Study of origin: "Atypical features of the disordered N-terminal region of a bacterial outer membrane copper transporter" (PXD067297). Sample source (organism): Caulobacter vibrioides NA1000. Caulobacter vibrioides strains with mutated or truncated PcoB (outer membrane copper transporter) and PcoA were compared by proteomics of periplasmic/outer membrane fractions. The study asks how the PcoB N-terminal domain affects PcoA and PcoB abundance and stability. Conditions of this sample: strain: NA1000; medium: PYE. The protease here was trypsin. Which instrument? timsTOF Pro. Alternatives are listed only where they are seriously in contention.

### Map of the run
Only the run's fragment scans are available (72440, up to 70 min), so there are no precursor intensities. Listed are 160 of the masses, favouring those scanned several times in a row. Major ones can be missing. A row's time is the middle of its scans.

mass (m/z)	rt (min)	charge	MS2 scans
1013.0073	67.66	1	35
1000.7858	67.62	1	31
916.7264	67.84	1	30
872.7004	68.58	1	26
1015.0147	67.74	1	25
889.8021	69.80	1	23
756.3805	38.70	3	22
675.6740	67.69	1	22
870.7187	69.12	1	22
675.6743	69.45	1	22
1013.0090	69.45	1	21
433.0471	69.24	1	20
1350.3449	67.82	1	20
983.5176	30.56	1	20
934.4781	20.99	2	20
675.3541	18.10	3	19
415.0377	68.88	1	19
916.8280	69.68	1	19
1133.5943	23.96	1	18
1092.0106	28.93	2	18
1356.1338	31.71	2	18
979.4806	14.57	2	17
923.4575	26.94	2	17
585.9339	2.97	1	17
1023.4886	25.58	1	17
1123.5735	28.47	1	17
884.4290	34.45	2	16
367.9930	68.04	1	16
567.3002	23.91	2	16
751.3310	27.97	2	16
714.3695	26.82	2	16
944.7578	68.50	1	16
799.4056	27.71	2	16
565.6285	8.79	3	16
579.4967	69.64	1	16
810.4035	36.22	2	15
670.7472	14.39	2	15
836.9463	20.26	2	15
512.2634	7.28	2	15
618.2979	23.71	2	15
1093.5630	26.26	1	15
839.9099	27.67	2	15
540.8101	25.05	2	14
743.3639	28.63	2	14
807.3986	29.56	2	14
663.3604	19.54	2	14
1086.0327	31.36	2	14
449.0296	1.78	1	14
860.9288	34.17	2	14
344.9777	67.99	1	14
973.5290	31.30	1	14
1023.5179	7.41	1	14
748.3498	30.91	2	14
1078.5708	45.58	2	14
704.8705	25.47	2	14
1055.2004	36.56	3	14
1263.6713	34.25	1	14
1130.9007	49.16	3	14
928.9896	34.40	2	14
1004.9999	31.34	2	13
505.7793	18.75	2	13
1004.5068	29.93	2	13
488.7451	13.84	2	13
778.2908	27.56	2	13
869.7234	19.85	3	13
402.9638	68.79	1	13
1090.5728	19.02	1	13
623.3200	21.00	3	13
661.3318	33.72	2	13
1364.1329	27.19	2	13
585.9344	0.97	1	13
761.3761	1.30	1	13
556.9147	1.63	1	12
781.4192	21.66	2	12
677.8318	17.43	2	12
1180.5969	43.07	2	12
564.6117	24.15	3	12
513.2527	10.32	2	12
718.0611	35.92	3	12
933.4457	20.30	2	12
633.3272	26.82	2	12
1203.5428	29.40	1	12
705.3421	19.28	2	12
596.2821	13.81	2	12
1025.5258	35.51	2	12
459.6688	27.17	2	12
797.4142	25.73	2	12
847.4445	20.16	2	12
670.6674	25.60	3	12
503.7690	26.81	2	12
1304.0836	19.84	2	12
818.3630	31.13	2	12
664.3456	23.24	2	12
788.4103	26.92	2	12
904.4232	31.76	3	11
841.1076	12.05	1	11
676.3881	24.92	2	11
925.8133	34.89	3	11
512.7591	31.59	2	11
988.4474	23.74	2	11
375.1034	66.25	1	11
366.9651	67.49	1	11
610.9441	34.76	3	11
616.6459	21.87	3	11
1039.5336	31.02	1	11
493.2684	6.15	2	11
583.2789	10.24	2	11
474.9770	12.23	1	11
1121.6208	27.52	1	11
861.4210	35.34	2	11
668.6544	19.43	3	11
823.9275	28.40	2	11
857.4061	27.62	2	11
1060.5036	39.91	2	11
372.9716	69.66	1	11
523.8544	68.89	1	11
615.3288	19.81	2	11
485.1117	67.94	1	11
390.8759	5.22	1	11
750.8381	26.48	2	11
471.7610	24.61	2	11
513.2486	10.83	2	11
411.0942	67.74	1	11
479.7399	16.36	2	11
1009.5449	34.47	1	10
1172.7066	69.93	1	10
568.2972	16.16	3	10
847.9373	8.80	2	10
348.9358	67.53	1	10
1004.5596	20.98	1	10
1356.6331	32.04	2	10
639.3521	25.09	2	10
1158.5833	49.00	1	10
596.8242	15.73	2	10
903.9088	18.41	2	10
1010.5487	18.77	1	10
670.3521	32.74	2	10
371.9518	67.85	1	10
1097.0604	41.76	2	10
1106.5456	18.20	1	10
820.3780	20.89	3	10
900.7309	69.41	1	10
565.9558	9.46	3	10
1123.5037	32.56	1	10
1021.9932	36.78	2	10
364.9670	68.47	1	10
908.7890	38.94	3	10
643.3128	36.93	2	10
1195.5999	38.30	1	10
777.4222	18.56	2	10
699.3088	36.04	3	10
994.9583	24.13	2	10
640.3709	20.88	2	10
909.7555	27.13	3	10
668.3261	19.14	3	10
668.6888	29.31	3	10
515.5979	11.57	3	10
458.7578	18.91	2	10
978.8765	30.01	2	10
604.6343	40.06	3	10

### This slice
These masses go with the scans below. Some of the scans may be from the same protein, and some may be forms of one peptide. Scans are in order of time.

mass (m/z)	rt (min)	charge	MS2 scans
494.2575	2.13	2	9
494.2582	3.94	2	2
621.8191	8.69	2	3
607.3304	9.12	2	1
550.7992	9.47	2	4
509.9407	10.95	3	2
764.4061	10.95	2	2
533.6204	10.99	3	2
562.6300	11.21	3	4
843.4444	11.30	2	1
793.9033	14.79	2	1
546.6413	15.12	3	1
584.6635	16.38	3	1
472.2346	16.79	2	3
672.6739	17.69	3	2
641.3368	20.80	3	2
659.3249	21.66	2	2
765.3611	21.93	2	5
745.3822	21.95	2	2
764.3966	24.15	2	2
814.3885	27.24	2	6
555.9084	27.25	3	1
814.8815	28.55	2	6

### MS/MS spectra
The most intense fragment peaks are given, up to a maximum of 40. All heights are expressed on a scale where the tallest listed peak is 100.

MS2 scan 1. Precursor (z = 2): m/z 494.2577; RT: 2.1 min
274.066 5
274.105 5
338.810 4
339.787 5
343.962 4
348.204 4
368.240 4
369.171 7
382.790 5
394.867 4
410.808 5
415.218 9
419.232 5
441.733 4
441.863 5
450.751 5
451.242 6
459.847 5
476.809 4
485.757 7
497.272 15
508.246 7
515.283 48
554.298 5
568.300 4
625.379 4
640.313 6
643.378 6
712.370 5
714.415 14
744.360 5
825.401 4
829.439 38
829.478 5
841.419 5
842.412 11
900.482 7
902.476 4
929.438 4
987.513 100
Putative peptide: SADAKPAAEK (prob. 0.99)
Interpreted peaks: [(515.28, "y5"), (643.38, "y6"), (714.42, "y7"), (829.44, "y8"), (415.22, "y8++"), (900.48, "y9"), (450.75, "y9++"), (274.11, "b3"), (712.37, "b8"), (841.42, "b9"), (497.27, "y5-H2O"), (625.38, "y6-H2O"), (441.73, "y9-H2O++"), (987.51, "p")]

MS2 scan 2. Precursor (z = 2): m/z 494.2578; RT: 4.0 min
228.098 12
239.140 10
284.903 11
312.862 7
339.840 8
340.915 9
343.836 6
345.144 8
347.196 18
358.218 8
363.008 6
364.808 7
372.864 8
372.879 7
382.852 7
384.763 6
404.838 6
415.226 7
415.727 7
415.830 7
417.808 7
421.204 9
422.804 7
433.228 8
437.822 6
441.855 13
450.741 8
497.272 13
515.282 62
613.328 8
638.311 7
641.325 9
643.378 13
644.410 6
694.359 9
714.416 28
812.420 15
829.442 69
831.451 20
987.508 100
The same precursor as scan 1, but 2 min later. The peaks in common include scan 1's y5, y6, y7, y8, y8++ and y9++.
Putative peptide: SADAKPAAEK (prob. 0.99)
Interpreted peaks: [(347.20, "y3"), (515.28, "y5"), (643.38, "y6"), (714.42, "y7"), (829.44, "y8"), (415.23, "y8++"), (450.74, "y9++"), (345.14, "b4"), (641.33, "b7"), (421.20, "b9++"), (497.27, "y5-H2O"), (812.42, "y8-NH3"), (694.36, "b8-H2O"), (613.33, "a7"), (987.51, "p")]

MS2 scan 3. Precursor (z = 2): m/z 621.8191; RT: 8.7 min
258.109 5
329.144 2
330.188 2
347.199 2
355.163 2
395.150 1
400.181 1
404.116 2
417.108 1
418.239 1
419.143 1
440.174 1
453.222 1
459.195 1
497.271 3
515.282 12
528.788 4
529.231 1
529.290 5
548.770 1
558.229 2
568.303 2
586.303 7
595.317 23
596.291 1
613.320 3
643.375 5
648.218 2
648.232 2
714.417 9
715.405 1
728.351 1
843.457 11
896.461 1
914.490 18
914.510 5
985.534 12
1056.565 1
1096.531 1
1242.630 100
Putative peptide: ADAAAEAKPAAEK (prob. 0.99)
Interpreted peaks: [(347.20, "y3"), (515.28, "y5"), (643.38, "y6"), (714.42, "y7"), (843.46, "y8"), (914.49, "y9"), (985.53, "y10"), (1056.57, "y11"), (528.79, "y11++"), (586.30, "y12++"), (258.11, "b3"), (329.14, "b4"), (400.18, "b5"), (529.23, "b6"), (728.35, "b8"), (896.46, "b10"), (1096.53, "b12"), (548.77, "b12++"), (497.27, "y5-H2O"), (1242.63, "p"), (529.29, "y11++ 13C")]

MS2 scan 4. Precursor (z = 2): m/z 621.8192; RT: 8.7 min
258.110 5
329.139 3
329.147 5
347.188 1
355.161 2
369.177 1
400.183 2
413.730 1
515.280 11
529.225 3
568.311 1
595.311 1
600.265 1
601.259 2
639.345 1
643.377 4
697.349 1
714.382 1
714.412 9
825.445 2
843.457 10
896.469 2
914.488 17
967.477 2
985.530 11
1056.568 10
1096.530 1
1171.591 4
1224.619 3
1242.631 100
Same precursor as scan 3 and at about the same time. Recurring here: scan 3's b12, y5, y6, y7, y8, y9, y10 and y11.
Putative peptide: ADAAAEAKPAAEK (prob. 0.99)
Interpreted peaks: [(347.19, "y3"), (515.28, "y5"), (643.38, "y6"), (714.41, "y7"), (843.46, "y8"), (914.49, "y9"), (985.53, "y10"), (1056.57, "y11"), (1171.59, "y12"), (258.11, "b3"), (329.15, "b4"), (400.18, "b5"), (529.23, "b6"), (600.27, "b7"), (967.48, "b11"), (1096.53, "b12"), (825.45, "y8-H2O"), (896.47, "y9-H2O"), (1242.63, "p"), (369.18, "internal PAAE")]

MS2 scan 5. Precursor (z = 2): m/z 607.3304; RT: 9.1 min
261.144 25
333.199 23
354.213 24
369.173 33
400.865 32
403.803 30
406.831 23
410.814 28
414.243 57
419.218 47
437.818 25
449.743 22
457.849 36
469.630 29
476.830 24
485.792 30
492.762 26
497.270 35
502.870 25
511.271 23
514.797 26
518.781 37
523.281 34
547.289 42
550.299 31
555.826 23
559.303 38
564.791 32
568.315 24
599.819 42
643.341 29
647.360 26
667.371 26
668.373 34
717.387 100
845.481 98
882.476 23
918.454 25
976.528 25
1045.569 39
Putative peptide: PAAEKAVQSAGGK (prob. 0.99)
Interpreted peaks: [(419.22, "y5"), (547.29, "y6"), (717.39, "y8"), (845.48, "y9"), (1045.57, "y11"), (523.28, "y11++"), (369.17, "b4"), (497.27, "b5"), (568.32, "b6"), (667.37, "b7"), (882.48, "b9"), (414.24, "y9-H2O++"), (550.30, "b6-H2O")]

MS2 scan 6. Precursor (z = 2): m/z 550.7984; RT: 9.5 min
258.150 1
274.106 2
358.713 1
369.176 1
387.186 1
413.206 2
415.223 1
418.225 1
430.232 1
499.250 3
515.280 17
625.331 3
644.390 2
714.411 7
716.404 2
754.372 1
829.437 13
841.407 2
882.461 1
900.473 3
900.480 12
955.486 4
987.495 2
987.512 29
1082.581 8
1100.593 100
Against scan 2, the neutral mass is about 113.08 Da heavier. The peaks in common include scan 2's y5, y7, y8 and y8++.
Putative peptide: LSADAKPAAEK (prob. 0.99)
Interpreted peaks: [(418.23, "y4"), (515.28, "y5"), (714.41, "y7"), (829.44, "y8"), (415.22, "y8++"), (900.48, "y9"), (987.51, "y10"), (387.19, "b4"), (882.46, "y9-H2O"), (369.18, "b4-H2O"), (1100.59, "p")]

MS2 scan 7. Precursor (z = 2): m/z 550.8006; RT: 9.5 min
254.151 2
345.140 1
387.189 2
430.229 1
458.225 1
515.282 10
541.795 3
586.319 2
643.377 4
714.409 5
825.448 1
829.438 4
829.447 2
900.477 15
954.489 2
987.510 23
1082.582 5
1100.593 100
Same precursor as scan 6 and at about the same time. Recurring here: that scan's b4, y5, y7, y8, y9 and y10.
Putative peptide: LSADAKPAAEK (prob. 0.99)
Interpreted peaks: [(515.28, "y5"), (643.38, "y6"), (714.41, "y7"), (829.44, "y8"), (900.48, "y9"), (987.51, "y10"), (387.19, "b4"), (458.23, "b5"), (586.32, "b6"), (825.45, "b9"), (954.49, "b10"), (254.15, "b3-H2O"), (430.23, "a5"), (541.80, "p-H2O++"), (1100.59, "p"), (345.14, "internal SADA")]

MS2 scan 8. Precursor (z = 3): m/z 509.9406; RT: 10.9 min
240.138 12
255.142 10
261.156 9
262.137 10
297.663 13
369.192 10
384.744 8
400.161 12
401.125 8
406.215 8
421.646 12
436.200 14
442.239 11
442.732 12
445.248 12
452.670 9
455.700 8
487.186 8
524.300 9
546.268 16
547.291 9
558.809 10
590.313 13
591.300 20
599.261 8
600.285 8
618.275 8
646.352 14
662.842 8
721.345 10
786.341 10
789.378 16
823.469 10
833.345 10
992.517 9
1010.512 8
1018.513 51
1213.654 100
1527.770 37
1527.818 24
Putative peptide: DAKPAAEKAVQSAGGK (prob. 0.85) or something unlisted (prob. 0.15)
Interpreted peaks: [(261.16, "y3"), (547.29, "y6"), (646.35, "y7"), (558.81, "y12++"), (1213.65, "y13"), (406.22, "b8++"), (662.84, "b14++"), (590.31, "b12-NH3++"), (1527.82, "p")]

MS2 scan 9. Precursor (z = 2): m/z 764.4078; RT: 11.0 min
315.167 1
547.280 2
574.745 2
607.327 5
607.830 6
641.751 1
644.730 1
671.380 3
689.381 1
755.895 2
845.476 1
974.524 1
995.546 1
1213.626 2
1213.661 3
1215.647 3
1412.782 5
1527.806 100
Putative peptide: DAKPAAEKAVQSAGGK (prob. 0.90)
Interpreted peaks: [(547.28, "y6"), (845.48, "y9"), (974.52, "y10"), (1213.66, "y13"), (607.33, "y13++"), (671.38, "y14++"), (1412.78, "y15"), (315.17, "b3"), (755.90, "p-NH3++"), (1527.81, "p"), (607.83, "y13++ 13C")]

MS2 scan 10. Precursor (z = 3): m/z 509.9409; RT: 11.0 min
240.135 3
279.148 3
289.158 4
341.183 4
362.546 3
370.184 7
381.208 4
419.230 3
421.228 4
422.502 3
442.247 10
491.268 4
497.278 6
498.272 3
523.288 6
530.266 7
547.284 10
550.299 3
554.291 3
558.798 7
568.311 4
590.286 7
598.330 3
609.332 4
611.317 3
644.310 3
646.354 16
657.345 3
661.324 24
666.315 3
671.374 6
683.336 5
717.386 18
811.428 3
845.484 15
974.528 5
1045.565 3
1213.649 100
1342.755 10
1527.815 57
Same neutral mass as scan 9, in a different charge state and at about the same time. Shared peaks include scan 9's y6, y9, y10, y13 and y14++.
Putative peptide: DAKPAAEKAVQSAGGK (prob. 0.99)
Interpreted peaks: [(419.23, "y5"), (547.28, "y6"), (646.35, "y7"), (717.39, "y8"), (845.48, "y9"), (974.53, "y10"), (1045.57, "y11"), (523.29, "y11++"), (558.80, "y12++"), (1213.65, "y13"), (671.37, "y14++"), (554.29, "b6"), (683.34, "b7"), (811.43, "b8"), (491.27, "b10++"), (530.27, "y6-NH3"), (550.30, "y12-NH3++"), (598.33, "y13-H2O++"), (666.32, "b7-NH3"), (1527.82, "p"), (240.14, "internal PAA"), (568.31, "internal PAAEKA")]

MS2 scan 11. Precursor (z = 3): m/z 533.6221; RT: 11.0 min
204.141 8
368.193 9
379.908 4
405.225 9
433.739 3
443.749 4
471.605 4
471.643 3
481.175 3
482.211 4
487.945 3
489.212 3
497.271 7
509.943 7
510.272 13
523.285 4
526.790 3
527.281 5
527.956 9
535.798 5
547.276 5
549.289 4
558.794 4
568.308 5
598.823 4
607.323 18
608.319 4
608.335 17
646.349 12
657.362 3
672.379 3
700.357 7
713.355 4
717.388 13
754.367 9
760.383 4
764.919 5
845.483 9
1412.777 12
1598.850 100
Against scan 9, the neutral mass is about 71.04 Da heavier. The peaks in common include scan 9's y6, y9, y13++ and y15.
Putative peptide: ADAKPAAEKAVQSAGGK (prob. 0.99)
Interpreted peaks: [(547.28, "y6"), (646.35, "y7"), (717.39, "y8"), (845.48, "y9"), (523.29, "y11++"), (558.79, "y12++"), (607.32, "y13++"), (1412.78, "y15"), (509.94, "y16+++"), (754.37, "b8"), (526.79, "b11++"), (700.36, "y8-NH3"), (598.82, "y13-NH3++"), (368.19, "b4-H2O"), (527.96, "p-NH3+++"), (1598.85, "p"), (497.27, "internal PAAEK"), (568.31, "internal PAAEKA")]

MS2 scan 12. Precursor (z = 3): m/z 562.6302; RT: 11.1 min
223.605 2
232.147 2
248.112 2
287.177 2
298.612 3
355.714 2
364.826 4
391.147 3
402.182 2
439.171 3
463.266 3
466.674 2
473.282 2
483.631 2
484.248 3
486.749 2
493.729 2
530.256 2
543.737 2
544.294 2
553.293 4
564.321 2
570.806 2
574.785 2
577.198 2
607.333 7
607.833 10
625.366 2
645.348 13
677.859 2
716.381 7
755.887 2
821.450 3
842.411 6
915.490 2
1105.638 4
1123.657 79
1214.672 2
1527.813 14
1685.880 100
Putative peptide: SADAKPAAEKAVQSAGGK (prob. 0.55) or something unlisted (prob. 0.45)
Interpreted peaks: [(607.33, "y13++"), (1527.81, "y16"), (677.86, "b14++"), (530.26, "y6-NH3"), (755.89, "y16-NH3++"), (1685.88, "p"), (607.83, "y13++ 13C")]

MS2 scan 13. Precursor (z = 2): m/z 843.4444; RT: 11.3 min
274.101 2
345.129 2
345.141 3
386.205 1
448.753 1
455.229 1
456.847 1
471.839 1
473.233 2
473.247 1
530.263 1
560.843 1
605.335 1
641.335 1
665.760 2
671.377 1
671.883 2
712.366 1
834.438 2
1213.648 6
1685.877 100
Compared with scan 9, the neutral mass is about 158.07 Da heavier. Shared peaks include that scan's y13 and y14++. Moved by the same mass: scan 9's b3 to 473.23 (b5 here).
Putative peptide: SADAKPAAEKAVQSAGGK (prob. 0.90)
Interpreted peaks: [(1213.65, "y13"), (671.38, "y14++"), (274.10, "b3"), (345.14, "b4"), (473.23, "b5"), (641.34, "b7"), (712.37, "b8"), (530.26, "y6-NH3"), (455.23, "b5-H2O"), (834.44, "p-H2O++"), (1685.88, "p")]

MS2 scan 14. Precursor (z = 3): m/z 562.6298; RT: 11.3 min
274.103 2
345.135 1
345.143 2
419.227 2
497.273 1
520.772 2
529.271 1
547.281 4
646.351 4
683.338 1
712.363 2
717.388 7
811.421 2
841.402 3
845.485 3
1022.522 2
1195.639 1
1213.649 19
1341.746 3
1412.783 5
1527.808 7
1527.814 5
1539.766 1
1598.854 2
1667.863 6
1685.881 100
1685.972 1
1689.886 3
The same neutral mass as scan 13, at another charge and at about the same time. Shared peaks include scan 13's b3, b4, b8 and y13.
Putative peptide: SADAKPAAEKAVQSAGGK (prob. 0.99)
Interpreted peaks: [(419.23, "y5"), (547.28, "y6"), (646.35, "y7"), (717.39, "y8"), (845.49, "y9"), (1213.65, "y13"), (1341.75, "y14"), (1412.78, "y15"), (1527.81, "y16"), (1598.85, "y17"), (274.10, "b3"), (345.14, "b4"), (712.36, "b8"), (841.40, "b9"), (520.77, "b11++"), (1539.77, "b17"), (529.27, "y6-H2O"), (1195.64, "y13-H2O"), (1022.52, "b11-H2O"), (1685.88, "p"), (497.27, "internal PAAEK")]

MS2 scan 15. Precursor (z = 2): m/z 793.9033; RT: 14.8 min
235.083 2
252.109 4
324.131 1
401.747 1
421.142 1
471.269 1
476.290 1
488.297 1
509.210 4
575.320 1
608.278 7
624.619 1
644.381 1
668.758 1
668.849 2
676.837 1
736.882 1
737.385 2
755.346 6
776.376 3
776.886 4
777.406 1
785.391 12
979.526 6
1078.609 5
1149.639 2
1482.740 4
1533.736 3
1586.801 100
Putative peptide: NHGEAVFSTGVAK(cam)GR (prob. 0.70) or something unlisted (prob. 0.30)
Interpreted peaks: [(488.30, "y4"), (644.38, "y6"), (979.53, "y9"), (1078.61, "y10"), (1149.64, "y11"), (575.32, "y11++"), (736.88, "y14++"), (252.11, "b2"), (509.21, "b5"), (608.28, "b6"), (755.35, "b7"), (471.27, "y4-NH3"), (235.08, "b2-NH3"), (421.14, "b4-NH3"), (785.39, "p-NH3++"), (1586.80, "p"), (324.13, "internal HGE"), (737.39, "y14++ 13C")]

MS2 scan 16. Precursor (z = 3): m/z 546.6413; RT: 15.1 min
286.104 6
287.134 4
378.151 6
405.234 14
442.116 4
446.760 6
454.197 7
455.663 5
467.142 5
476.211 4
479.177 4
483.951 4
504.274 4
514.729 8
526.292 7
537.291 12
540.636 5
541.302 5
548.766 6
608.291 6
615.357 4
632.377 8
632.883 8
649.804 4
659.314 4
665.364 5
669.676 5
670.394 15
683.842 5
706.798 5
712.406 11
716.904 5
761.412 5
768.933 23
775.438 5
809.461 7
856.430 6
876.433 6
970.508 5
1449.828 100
Putative peptide: TSDAQRPVLVGNKPR (prob. 0.70) or something unlisted (prob. 0.30)
Interpreted peaks: [(670.39, "y6"), (632.38, "y11++"), (1449.83, "y13"), (483.95, "y13+++"), (768.93, "y14++"), (659.31, "b6"), (716.90, "y13-NH3++"), (286.10, "b3-H2O"), (540.64, "p-H2O+++"), (632.88, "y11++ 13C")]

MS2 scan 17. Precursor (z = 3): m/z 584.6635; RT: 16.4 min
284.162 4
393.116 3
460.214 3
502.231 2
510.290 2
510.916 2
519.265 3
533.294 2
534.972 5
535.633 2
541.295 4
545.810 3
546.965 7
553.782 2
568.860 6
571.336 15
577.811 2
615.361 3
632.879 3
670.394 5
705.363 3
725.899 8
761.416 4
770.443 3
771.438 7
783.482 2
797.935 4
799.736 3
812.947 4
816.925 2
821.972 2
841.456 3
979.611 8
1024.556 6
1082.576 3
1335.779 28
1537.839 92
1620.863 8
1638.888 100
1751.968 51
Putative peptide: ITSDAQ(deam)RPVLVGNKPR (prob. 0.90)
Interpreted peaks: [(571.34, "y5"), (670.39, "y6"), (783.48, "y7"), (979.61, "y9"), (632.88, "y11++"), (1335.78, "y12"), (725.90, "y13++"), (1537.84, "y14"), (1638.89, "y15"), (546.97, "y15+++"), (1082.58, "b10"), (1620.86, "y15-H2O"), (284.16, "b3-H2O"), (1751.97, "p")]

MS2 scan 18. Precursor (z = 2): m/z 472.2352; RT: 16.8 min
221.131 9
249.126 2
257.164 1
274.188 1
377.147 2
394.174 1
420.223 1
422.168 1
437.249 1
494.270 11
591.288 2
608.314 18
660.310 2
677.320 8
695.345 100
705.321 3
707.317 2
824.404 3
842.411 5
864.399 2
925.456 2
Putative peptide: TFSNGYVR (prob. 0.99)
Interpreted peaks: [(274.19, "y2"), (437.25, "y3"), (494.27, "y4"), (608.31, "y5"), (695.35, "y6"), (842.41, "y7"), (249.13, "b2"), (420.22, "y3-NH3"), (591.29, "y5-NH3"), (824.40, "y7-H2O"), (221.13, "a2"), (422.17, "internal SNGY")]

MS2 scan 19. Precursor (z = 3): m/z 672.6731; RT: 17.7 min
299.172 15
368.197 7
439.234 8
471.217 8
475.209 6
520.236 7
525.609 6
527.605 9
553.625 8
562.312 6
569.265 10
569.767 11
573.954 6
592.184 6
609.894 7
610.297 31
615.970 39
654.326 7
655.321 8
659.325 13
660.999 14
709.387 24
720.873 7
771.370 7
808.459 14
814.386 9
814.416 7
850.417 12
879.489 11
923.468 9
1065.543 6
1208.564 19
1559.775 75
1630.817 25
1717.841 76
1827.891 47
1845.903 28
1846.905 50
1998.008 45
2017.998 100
Putative peptide: AVQSAGGKN(deam)HGEAVFSTGVAK (prob. 0.98)
Interpreted peaks: [(562.31, "y6"), (709.39, "y7"), (808.46, "y8"), (879.49, "y9"), (1065.54, "y11"), (659.33, "y13++"), (1559.78, "y16"), (1630.82, "y17"), (1717.84, "y18"), (1845.90, "y19"), (923.47, "y19++"), (615.97, "y19+++"), (299.17, "b3"), (814.42, "b9"), (569.27, "b12++"), (1208.56, "b13"), (654.33, "b14++"), (771.37, "b16++"), (850.42, "b18++"), (1827.89, "y19-H2O"), (368.20, "b4-H2O"), (439.23, "b5-H2O"), (569.77, "b12++ 13C"), (1846.91, "y19 13C")]

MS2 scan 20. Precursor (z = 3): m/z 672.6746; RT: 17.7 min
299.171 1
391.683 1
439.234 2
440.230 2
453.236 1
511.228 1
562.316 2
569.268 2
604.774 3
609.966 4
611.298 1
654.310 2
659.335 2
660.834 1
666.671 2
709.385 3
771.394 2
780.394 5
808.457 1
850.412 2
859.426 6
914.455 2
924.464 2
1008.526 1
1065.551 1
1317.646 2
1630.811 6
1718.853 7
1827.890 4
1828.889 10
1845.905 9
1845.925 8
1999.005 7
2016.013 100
The same precursor as scan 19 and at about the same time. The peaks in common include scan 19's b18++, y6, y7, y8, y11, y13++, y17 and y19.
Putative peptide: AVQSAGGKN(deam)HGEAVFSTGVAK (prob. 0.95)
Interpreted peaks: [(562.32, "y6"), (709.39, "y7"), (808.46, "y8"), (1008.53, "y10"), (1065.55, "y11"), (1317.65, "y13"), (659.34, "y13++"), (780.39, "y16++"), (1630.81, "y17"), (859.43, "y18++"), (1845.91, "y19"), (299.17, "b3"), (569.27, "b12++"), (654.31, "b14++"), (850.41, "b18++"), (771.39, "y16-H2O++"), (1827.89, "y19-H2O"), (1828.89, "y19-NH3"), (914.46, "y19-H2O++"), (439.23, "b5-H2O"), (666.67, "p-H2O+++"), (2016.01, "p")]

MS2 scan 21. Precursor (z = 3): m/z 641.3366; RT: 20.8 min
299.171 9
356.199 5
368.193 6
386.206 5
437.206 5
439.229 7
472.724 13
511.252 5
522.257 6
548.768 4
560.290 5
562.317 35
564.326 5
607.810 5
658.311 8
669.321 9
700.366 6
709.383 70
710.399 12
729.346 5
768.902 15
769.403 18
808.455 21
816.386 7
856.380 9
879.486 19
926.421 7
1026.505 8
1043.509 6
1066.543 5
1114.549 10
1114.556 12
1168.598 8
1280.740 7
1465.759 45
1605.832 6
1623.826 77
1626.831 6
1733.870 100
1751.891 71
Putative peptide: AVQSAGGKASGEAVFSTGVAK (prob. 0.90)
Interpreted peaks: [(562.32, "y6"), (709.38, "y7"), (808.46, "y8"), (879.49, "y9"), (1465.76, "y16"), (768.90, "y17++"), (1623.83, "y18"), (1751.89, "y19"), (299.17, "b3"), (386.21, "b4"), (1043.51, "b12"), (522.26, "b12++"), (1114.55, "b13"), (1605.83, "y18-H2O"), (1733.87, "y19-H2O"), (368.19, "b4-H2O"), (439.23, "b5-H2O"), (548.77, "b13-H2O++"), (769.40, "y17++ 13C")]

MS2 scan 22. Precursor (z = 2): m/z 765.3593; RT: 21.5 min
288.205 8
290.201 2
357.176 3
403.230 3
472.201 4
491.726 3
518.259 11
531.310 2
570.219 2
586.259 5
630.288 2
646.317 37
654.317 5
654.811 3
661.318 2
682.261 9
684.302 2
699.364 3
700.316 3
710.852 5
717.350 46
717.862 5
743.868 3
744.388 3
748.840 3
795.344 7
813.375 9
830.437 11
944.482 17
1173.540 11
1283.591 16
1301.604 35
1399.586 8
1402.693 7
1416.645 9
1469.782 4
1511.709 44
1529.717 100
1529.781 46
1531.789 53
Putative peptide: LDQN(deam)NNLAQDDLR (prob. 0.90) or LDQNN(deam)NLAQDDLR (prob. 0.10)
The site of the modification is ambiguous.
Interpreted peaks (top candidate): [(288.21, "y2"), (403.23, "y3"), (518.26, "y4"), (646.32, "y5"), (717.35, "y6"), (830.44, "y7"), (944.48, "y8"), (1173.54, "y10"), (1301.60, "y11"), (1416.65, "y12"), (357.18, "b3"), (472.20, "b4"), (813.38, "b7"), (700.32, "y6-NH3"), (1283.59, "y11-H2O"), (1399.59, "y12-NH3"), (1529.72, "p")]

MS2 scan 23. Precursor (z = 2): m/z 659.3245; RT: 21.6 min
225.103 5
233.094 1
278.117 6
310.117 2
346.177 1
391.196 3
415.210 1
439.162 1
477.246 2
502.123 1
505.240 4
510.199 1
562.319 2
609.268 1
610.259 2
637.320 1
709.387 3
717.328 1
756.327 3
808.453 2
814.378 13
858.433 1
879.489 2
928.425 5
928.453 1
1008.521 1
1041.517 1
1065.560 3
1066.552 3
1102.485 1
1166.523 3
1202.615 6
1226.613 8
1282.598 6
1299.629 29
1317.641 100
Relative to scan 19, the neutral mass is about 698.36 Da lighter. Recurring here: that scan's y6, y7, y8, y9 and y11. Moved by the same mass: scan 19's b13 to 510.20 (b5 here).
Putative peptide: N(deam)HGEAVFSTGVAK (prob. 0.90)
Interpreted peaks: [(562.32, "y6"), (709.39, "y7"), (808.45, "y8"), (879.49, "y9"), (1008.52, "y10"), (1065.56, "y11"), (1202.62, "y12"), (310.12, "b3"), (439.16, "b4"), (510.20, "b5"), (609.27, "b6"), (756.33, "b7"), (1317.64, "p")]

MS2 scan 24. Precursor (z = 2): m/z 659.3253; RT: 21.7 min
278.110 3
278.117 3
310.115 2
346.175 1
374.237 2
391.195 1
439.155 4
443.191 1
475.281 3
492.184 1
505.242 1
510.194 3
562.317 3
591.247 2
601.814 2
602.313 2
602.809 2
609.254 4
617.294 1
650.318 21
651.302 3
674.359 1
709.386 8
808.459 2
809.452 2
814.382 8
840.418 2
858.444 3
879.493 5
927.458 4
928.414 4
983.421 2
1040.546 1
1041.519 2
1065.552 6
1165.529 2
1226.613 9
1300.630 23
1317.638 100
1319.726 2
The same precursor as scan 23 and at about the same time. Recurring here: that scan's b4, b5, b6, y6, y7, y8, y9 and y11.
Putative peptide: N(deam)HGEAVFSTGVAK (prob. 0.99)
Interpreted peaks: [(374.24, "y4"), (475.28, "y5"), (562.32, "y6"), (709.39, "y7"), (808.46, "y8"), (879.49, "y9"), (1065.55, "y11"), (601.81, "y12++"), (310.12, "b3"), (439.16, "b4"), (510.19, "b5"), (609.25, "b6"), (492.18, "b5-H2O"), (591.25, "b6-H2O"), (983.42, "b10-H2O"), (650.32, "p-H2O++"), (1317.64, "p"), (602.31, "y12++ 13C")]

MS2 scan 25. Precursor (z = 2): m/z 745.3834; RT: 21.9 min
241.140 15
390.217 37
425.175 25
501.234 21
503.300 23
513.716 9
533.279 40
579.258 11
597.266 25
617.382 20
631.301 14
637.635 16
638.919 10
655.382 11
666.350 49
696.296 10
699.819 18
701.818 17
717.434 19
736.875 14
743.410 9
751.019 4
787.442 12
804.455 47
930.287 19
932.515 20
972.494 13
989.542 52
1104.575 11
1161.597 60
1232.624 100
Putative peptide: ASVAGDGQSTLINTR (prob. 0.99)
Interpreted peaks: [(390.22, "y3"), (503.30, "y4"), (717.43, "y6"), (804.46, "y7"), (932.52, "y8"), (989.54, "y9"), (1104.58, "y10"), (1161.60, "y11"), (1232.62, "y12"), (666.35, "y13++"), (501.23, "b6"), (787.44, "y7-NH3"), (972.49, "y9-NH3"), (736.88, "p-NH3++")]

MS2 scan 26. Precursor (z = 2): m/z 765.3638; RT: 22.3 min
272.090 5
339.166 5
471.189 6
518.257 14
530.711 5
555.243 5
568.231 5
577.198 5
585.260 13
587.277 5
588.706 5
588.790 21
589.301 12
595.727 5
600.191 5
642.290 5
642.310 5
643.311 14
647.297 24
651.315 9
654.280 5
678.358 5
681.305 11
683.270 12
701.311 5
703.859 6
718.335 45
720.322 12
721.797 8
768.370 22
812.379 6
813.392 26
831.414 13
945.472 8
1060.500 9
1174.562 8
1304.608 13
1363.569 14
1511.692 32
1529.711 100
Putative peptide: LDQNNNLAQ(deam)DDLR (prob. 0.99)
Interpreted peaks: [(518.26, "y4"), (647.30, "y5"), (718.34, "y6"), (831.41, "y7"), (945.47, "y8"), (587.28, "y10++"), (651.32, "y11++"), (585.26, "b5"), (812.38, "b7"), (701.31, "y6-NH3"), (642.31, "y11-H2O++"), (339.17, "b3-H2O"), (568.23, "b5-NH3"), (681.31, "b6-H2O"), (1529.71, "p")]

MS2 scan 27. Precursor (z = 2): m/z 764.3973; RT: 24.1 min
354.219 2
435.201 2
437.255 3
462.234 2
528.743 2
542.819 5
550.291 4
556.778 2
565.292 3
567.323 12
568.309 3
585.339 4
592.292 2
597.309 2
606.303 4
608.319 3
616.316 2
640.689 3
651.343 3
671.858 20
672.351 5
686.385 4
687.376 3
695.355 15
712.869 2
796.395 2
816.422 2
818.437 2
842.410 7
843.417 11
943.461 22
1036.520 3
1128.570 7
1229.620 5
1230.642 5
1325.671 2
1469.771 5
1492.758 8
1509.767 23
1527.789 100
Compared with scan 18, this peptide measures about 584.32 Da heavier. Shared peaks include scan 18's y3, y5, y6 and y7.
Putative peptide: ANLTK(cam)TFSNGYVR (prob. 0.90)
Interpreted peaks: [(437.26, "y3"), (608.32, "y5"), (695.36, "y6"), (842.41, "y7"), (943.46, "y8"), (1128.57, "y9"), (1229.62, "y10"), (671.86, "y11++"), (585.34, "b5"), (686.39, "b6"), (606.30, "y10-H2O++"), (1325.67, "y11-NH3"), (567.32, "b5-H2O"), (568.31, "b5-NH3"), (816.42, "b7-NH3"), (1527.79, "p")]

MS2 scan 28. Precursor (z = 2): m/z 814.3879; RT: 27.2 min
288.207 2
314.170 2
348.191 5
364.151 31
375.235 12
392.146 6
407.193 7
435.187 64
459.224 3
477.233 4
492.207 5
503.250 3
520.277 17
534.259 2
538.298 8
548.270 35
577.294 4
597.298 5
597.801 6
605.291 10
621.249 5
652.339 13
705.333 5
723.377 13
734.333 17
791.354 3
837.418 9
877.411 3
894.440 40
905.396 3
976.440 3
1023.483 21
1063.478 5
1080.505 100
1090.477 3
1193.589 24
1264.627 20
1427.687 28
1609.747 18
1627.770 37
Putative peptide: AEYAIGEGNANYSIR (prob. 0.99)
Interpreted peaks: [(375.24, "y3"), (538.30, "y4"), (652.34, "y5"), (723.38, "y6"), (837.42, "y7"), (894.44, "y8"), (1023.48, "y9"), (1080.51, "y10"), (1193.59, "y11"), (597.30, "y11++"), (1264.63, "y12"), (1427.69, "y13"), (364.15, "b3"), (435.19, "b4"), (548.27, "b5"), (605.29, "b6"), (734.33, "b7"), (791.35, "b8"), (905.40, "b9"), (976.44, "b10"), (1090.48, "b11"), (877.41, "y8-NH3"), (1063.48, "y10-NH3"), (407.19, "a4"), (520.28, "a5"), (577.29, "a6"), (1627.77, "p"), (348.19, "internal YAI"), (477.23, "internal EYAI"), (597.80, "y11++ 13C")]

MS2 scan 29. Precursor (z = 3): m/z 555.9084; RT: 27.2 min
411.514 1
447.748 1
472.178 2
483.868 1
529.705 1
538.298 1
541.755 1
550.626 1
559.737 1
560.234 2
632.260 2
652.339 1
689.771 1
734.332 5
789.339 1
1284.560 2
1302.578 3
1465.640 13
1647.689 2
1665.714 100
Putative peptide: AEYAIGEGNANYSIR and a calcium ion in place of two protons (+37.947 Da), position not fixed by the fragments (prob. 0.40) or something unlisted (prob. 0.60)
Interpreted peaks: [(538.30, "y4"), (652.34, "y5"), (559.74, "y10++"), (1302.58, "y12"), (1465.64, "y13"), (1284.56, "y12-H2O"), (789.34, "y14-NH3++"), (1665.71, "p"), (560.23, "y10++ 13C")]

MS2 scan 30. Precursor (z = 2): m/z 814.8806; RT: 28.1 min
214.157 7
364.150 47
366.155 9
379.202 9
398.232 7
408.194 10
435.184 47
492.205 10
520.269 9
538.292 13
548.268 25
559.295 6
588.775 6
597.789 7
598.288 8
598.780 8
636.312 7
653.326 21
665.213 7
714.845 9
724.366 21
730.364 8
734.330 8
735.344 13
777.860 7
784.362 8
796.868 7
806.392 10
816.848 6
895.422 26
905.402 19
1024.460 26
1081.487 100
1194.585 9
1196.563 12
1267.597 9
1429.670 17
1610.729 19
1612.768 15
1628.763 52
Relative to scan 28, this peptide measures about 0.99 Da heavier. Recurring here: that scan's b3, b4, b5, b7, b9 and y4. Moved by the same mass: scan 28's y5 to 653.33, y6 to 724.37, y8 to 895.42, y9 to 1024.46, y10 to 1081.49.
Putative peptide: AEYAIGEGNAN(deam)YSIR (prob. 0.99)
Interpreted peaks: [(538.29, "y4"), (653.33, "y5"), (724.37, "y6"), (895.42, "y8"), (1024.46, "y9"), (1081.49, "y10"), (1194.59, "y11"), (597.79, "y11++"), (714.85, "y13++"), (364.15, "b3"), (435.18, "b4"), (548.27, "b5"), (734.33, "b7"), (905.40, "b9"), (588.78, "y11-H2O++"), (598.29, "y11++ 13C")]

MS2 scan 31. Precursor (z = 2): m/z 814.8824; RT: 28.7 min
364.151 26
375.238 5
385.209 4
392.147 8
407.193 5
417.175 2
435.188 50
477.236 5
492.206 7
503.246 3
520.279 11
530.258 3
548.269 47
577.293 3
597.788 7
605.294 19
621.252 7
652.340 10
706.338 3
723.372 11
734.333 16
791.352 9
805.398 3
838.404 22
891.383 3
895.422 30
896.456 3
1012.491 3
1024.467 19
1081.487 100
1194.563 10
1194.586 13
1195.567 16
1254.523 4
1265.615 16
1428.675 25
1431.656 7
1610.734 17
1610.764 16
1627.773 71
Same precursor as scan 30. A modification may sit on another residue here, which would move the fragments between the two sites. Shared peaks include scan 30's b4, b5, b7, y8, y9, y10, y11 and y11++.
Putative peptide: AEYAIGEGN(deam)ANYSIR (prob. 0.99)
Interpreted peaks: [(375.24, "y3"), (652.34, "y5"), (723.37, "y6"), (838.40, "y7"), (895.42, "y8"), (1024.47, "y9"), (1081.49, "y10"), (1194.59, "y11"), (597.79, "y11++"), (1265.62, "y12"), (1428.68, "y13"), (364.15, "b3"), (435.19, "b4"), (548.27, "b5"), (605.29, "b6"), (734.33, "b7"), (791.35, "b8"), (1254.52, "b12"), (520.28, "y4-H2O"), (706.34, "y6-NH3"), (417.18, "b4-H2O"), (530.26, "b5-H2O"), (407.19, "a4"), (577.29, "a6"), (477.24, "internal EYAI")]

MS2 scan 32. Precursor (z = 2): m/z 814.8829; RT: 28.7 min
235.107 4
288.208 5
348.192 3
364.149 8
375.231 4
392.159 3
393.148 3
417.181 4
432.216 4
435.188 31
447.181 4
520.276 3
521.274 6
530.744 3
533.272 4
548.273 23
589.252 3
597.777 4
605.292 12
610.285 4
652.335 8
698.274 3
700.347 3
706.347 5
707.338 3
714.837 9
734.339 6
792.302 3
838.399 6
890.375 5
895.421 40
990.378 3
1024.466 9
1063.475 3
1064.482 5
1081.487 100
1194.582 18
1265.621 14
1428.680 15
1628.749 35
Same precursor as scan 31 and at about the same time. The peaks in common include scan 31's y5, y7, y8, y9, y10, y11, y12 and y13.
Putative peptide: AEYAIGEGN(deam)ANYSIR (prob. 0.90) or AEYAIGEGNAN(deam)YSIR (prob. 0.05)
The site of the modification is ambiguous.
Interpreted peaks (top candidate): [(288.21, "y2"), (375.23, "y3"), (652.34, "y5"), (838.40, "y7"), (895.42, "y8"), (1024.47, "y9"), (1081.49, "y10"), (1194.58, "y11"), (1265.62, "y12"), (1428.68, "y13"), (714.84, "y13++"), (364.15, "b3"), (435.19, "b4"), (548.27, "b5"), (605.29, "b6"), (734.34, "b7"), (521.27, "y4-NH3"), (706.35, "y6-NH3"), (1063.48, "y10-H2O"), (1064.48, "y10-NH3"), (417.18, "b4-H2O"), (520.28, "a5"), (1628.75, "p"), (235.11, "internal YA"), (348.19, "internal YAI")]

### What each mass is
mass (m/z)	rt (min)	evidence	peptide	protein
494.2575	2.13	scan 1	SADAKPAAEK	TonB-dependent receptor (A0A0H3CB68)
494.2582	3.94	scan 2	SADAKPAAEK	TonB-dependent receptor (A0A0H3CB68)
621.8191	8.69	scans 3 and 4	ADAAAEAKPAAEK	a variant or close relative of TonB-dependent receptor (A0A0H3CB68)
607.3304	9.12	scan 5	PAAEKAVQSAGGK	TonB-dependent receptor (A0A0H3CB68)
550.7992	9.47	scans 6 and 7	LSADAKPAAEK	TonB-dependent receptor (A0A0H3CB68)
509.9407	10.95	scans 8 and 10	DAKPAAEKAVQSAGGK	TonB-dependent receptor (A0A0H3CB68)
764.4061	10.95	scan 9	DAKPAAEKAVQSAGGK	TonB-dependent receptor (A0A0H3CB68)
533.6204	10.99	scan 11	ADAKPAAEKAVQSAGGK	TonB-dependent receptor (A0A0H3CB68)
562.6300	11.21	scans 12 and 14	SADAKPAAEKAVQSAGGK	TonB-dependent receptor (A0A0H3CB68)
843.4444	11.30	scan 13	SADAKPAAEKAVQSAGGK	TonB-dependent receptor (A0A0H3CB68)
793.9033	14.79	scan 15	NHGEAVFSTGVAK(cam)GR (uncertain)	a variant or close relative of TonB-dependent receptor (A0A0H3CB68), if the peptide is right
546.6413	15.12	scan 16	TSDAQRPVLVGNKPR (uncertain)	a variant or close relative of TonB-dependent receptor (A0A0H3CB68), if the peptide is right
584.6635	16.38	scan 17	ITSDAQ(deam)RPVLVGNKPR	a variant or close relative of TonB-dependent receptor (A0A0H3CB68)
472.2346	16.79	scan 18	TFSNGYVR	a variant or close relative of TonB-dependent receptor (A0A0H3CB68)
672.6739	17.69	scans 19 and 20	AVQSAGGKN(deam)HGEAVFSTGVAK	a variant or close relative of TonB-dependent receptor (A0A0H3CB68)
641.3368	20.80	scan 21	AVQSAGGKASGEAVFSTGVAK	TonB-dependent receptor (A0A0H3CB68)
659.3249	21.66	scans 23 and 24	N(deam)HGEAVFSTGVAK	a variant or close relative of TonB-dependent receptor (A0A0H3CB68)
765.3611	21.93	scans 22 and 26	LDQNNNLAQ(deam)DDLR	a variant or close relative of TonB-dependent receptor (A0A0H3CB68)
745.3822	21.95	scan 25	ASVAGDGQSTLINTR	a variant or close relative of TonB-dependent receptor (A0A0H3CB68)
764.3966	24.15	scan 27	ANLTK(cam)TFSNGYVR	a variant or close relative of TonB-dependent receptor (A0A0H3CB68)
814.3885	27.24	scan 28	AEYAIGEGNANYSIR	a variant or close relative of TonB-dependent receptor (A0A0H3CB68)
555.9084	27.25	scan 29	AEYAIGEGNANYSIR and a calcium ion in place of two protons (+37.947 Da), position not fixed by the fragments (only a guess)	a variant or close relative of TonB-dependent receptor (A0A0H3CB68), if the peptide is right
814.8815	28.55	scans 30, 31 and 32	AEYAIGEGN(deam)ANYSIR	a variant or close relative of TonB-dependent receptor (A0A0H3CB68)

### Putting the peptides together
- Scans 1, 2, 3, 4, 5, 6, 7, 8, 9, 10, 11, 13, 14, 17, 18, 19, 20, 21, 22, 23, 24, 25, 26, 27, 28, 30, 31 and 32: 16 peptides of TonB-dependent receptor (CCNA_03248, A0A0H3CB68) or of its close relatives. Scans 12, 15, 16 and 29 may belong here too.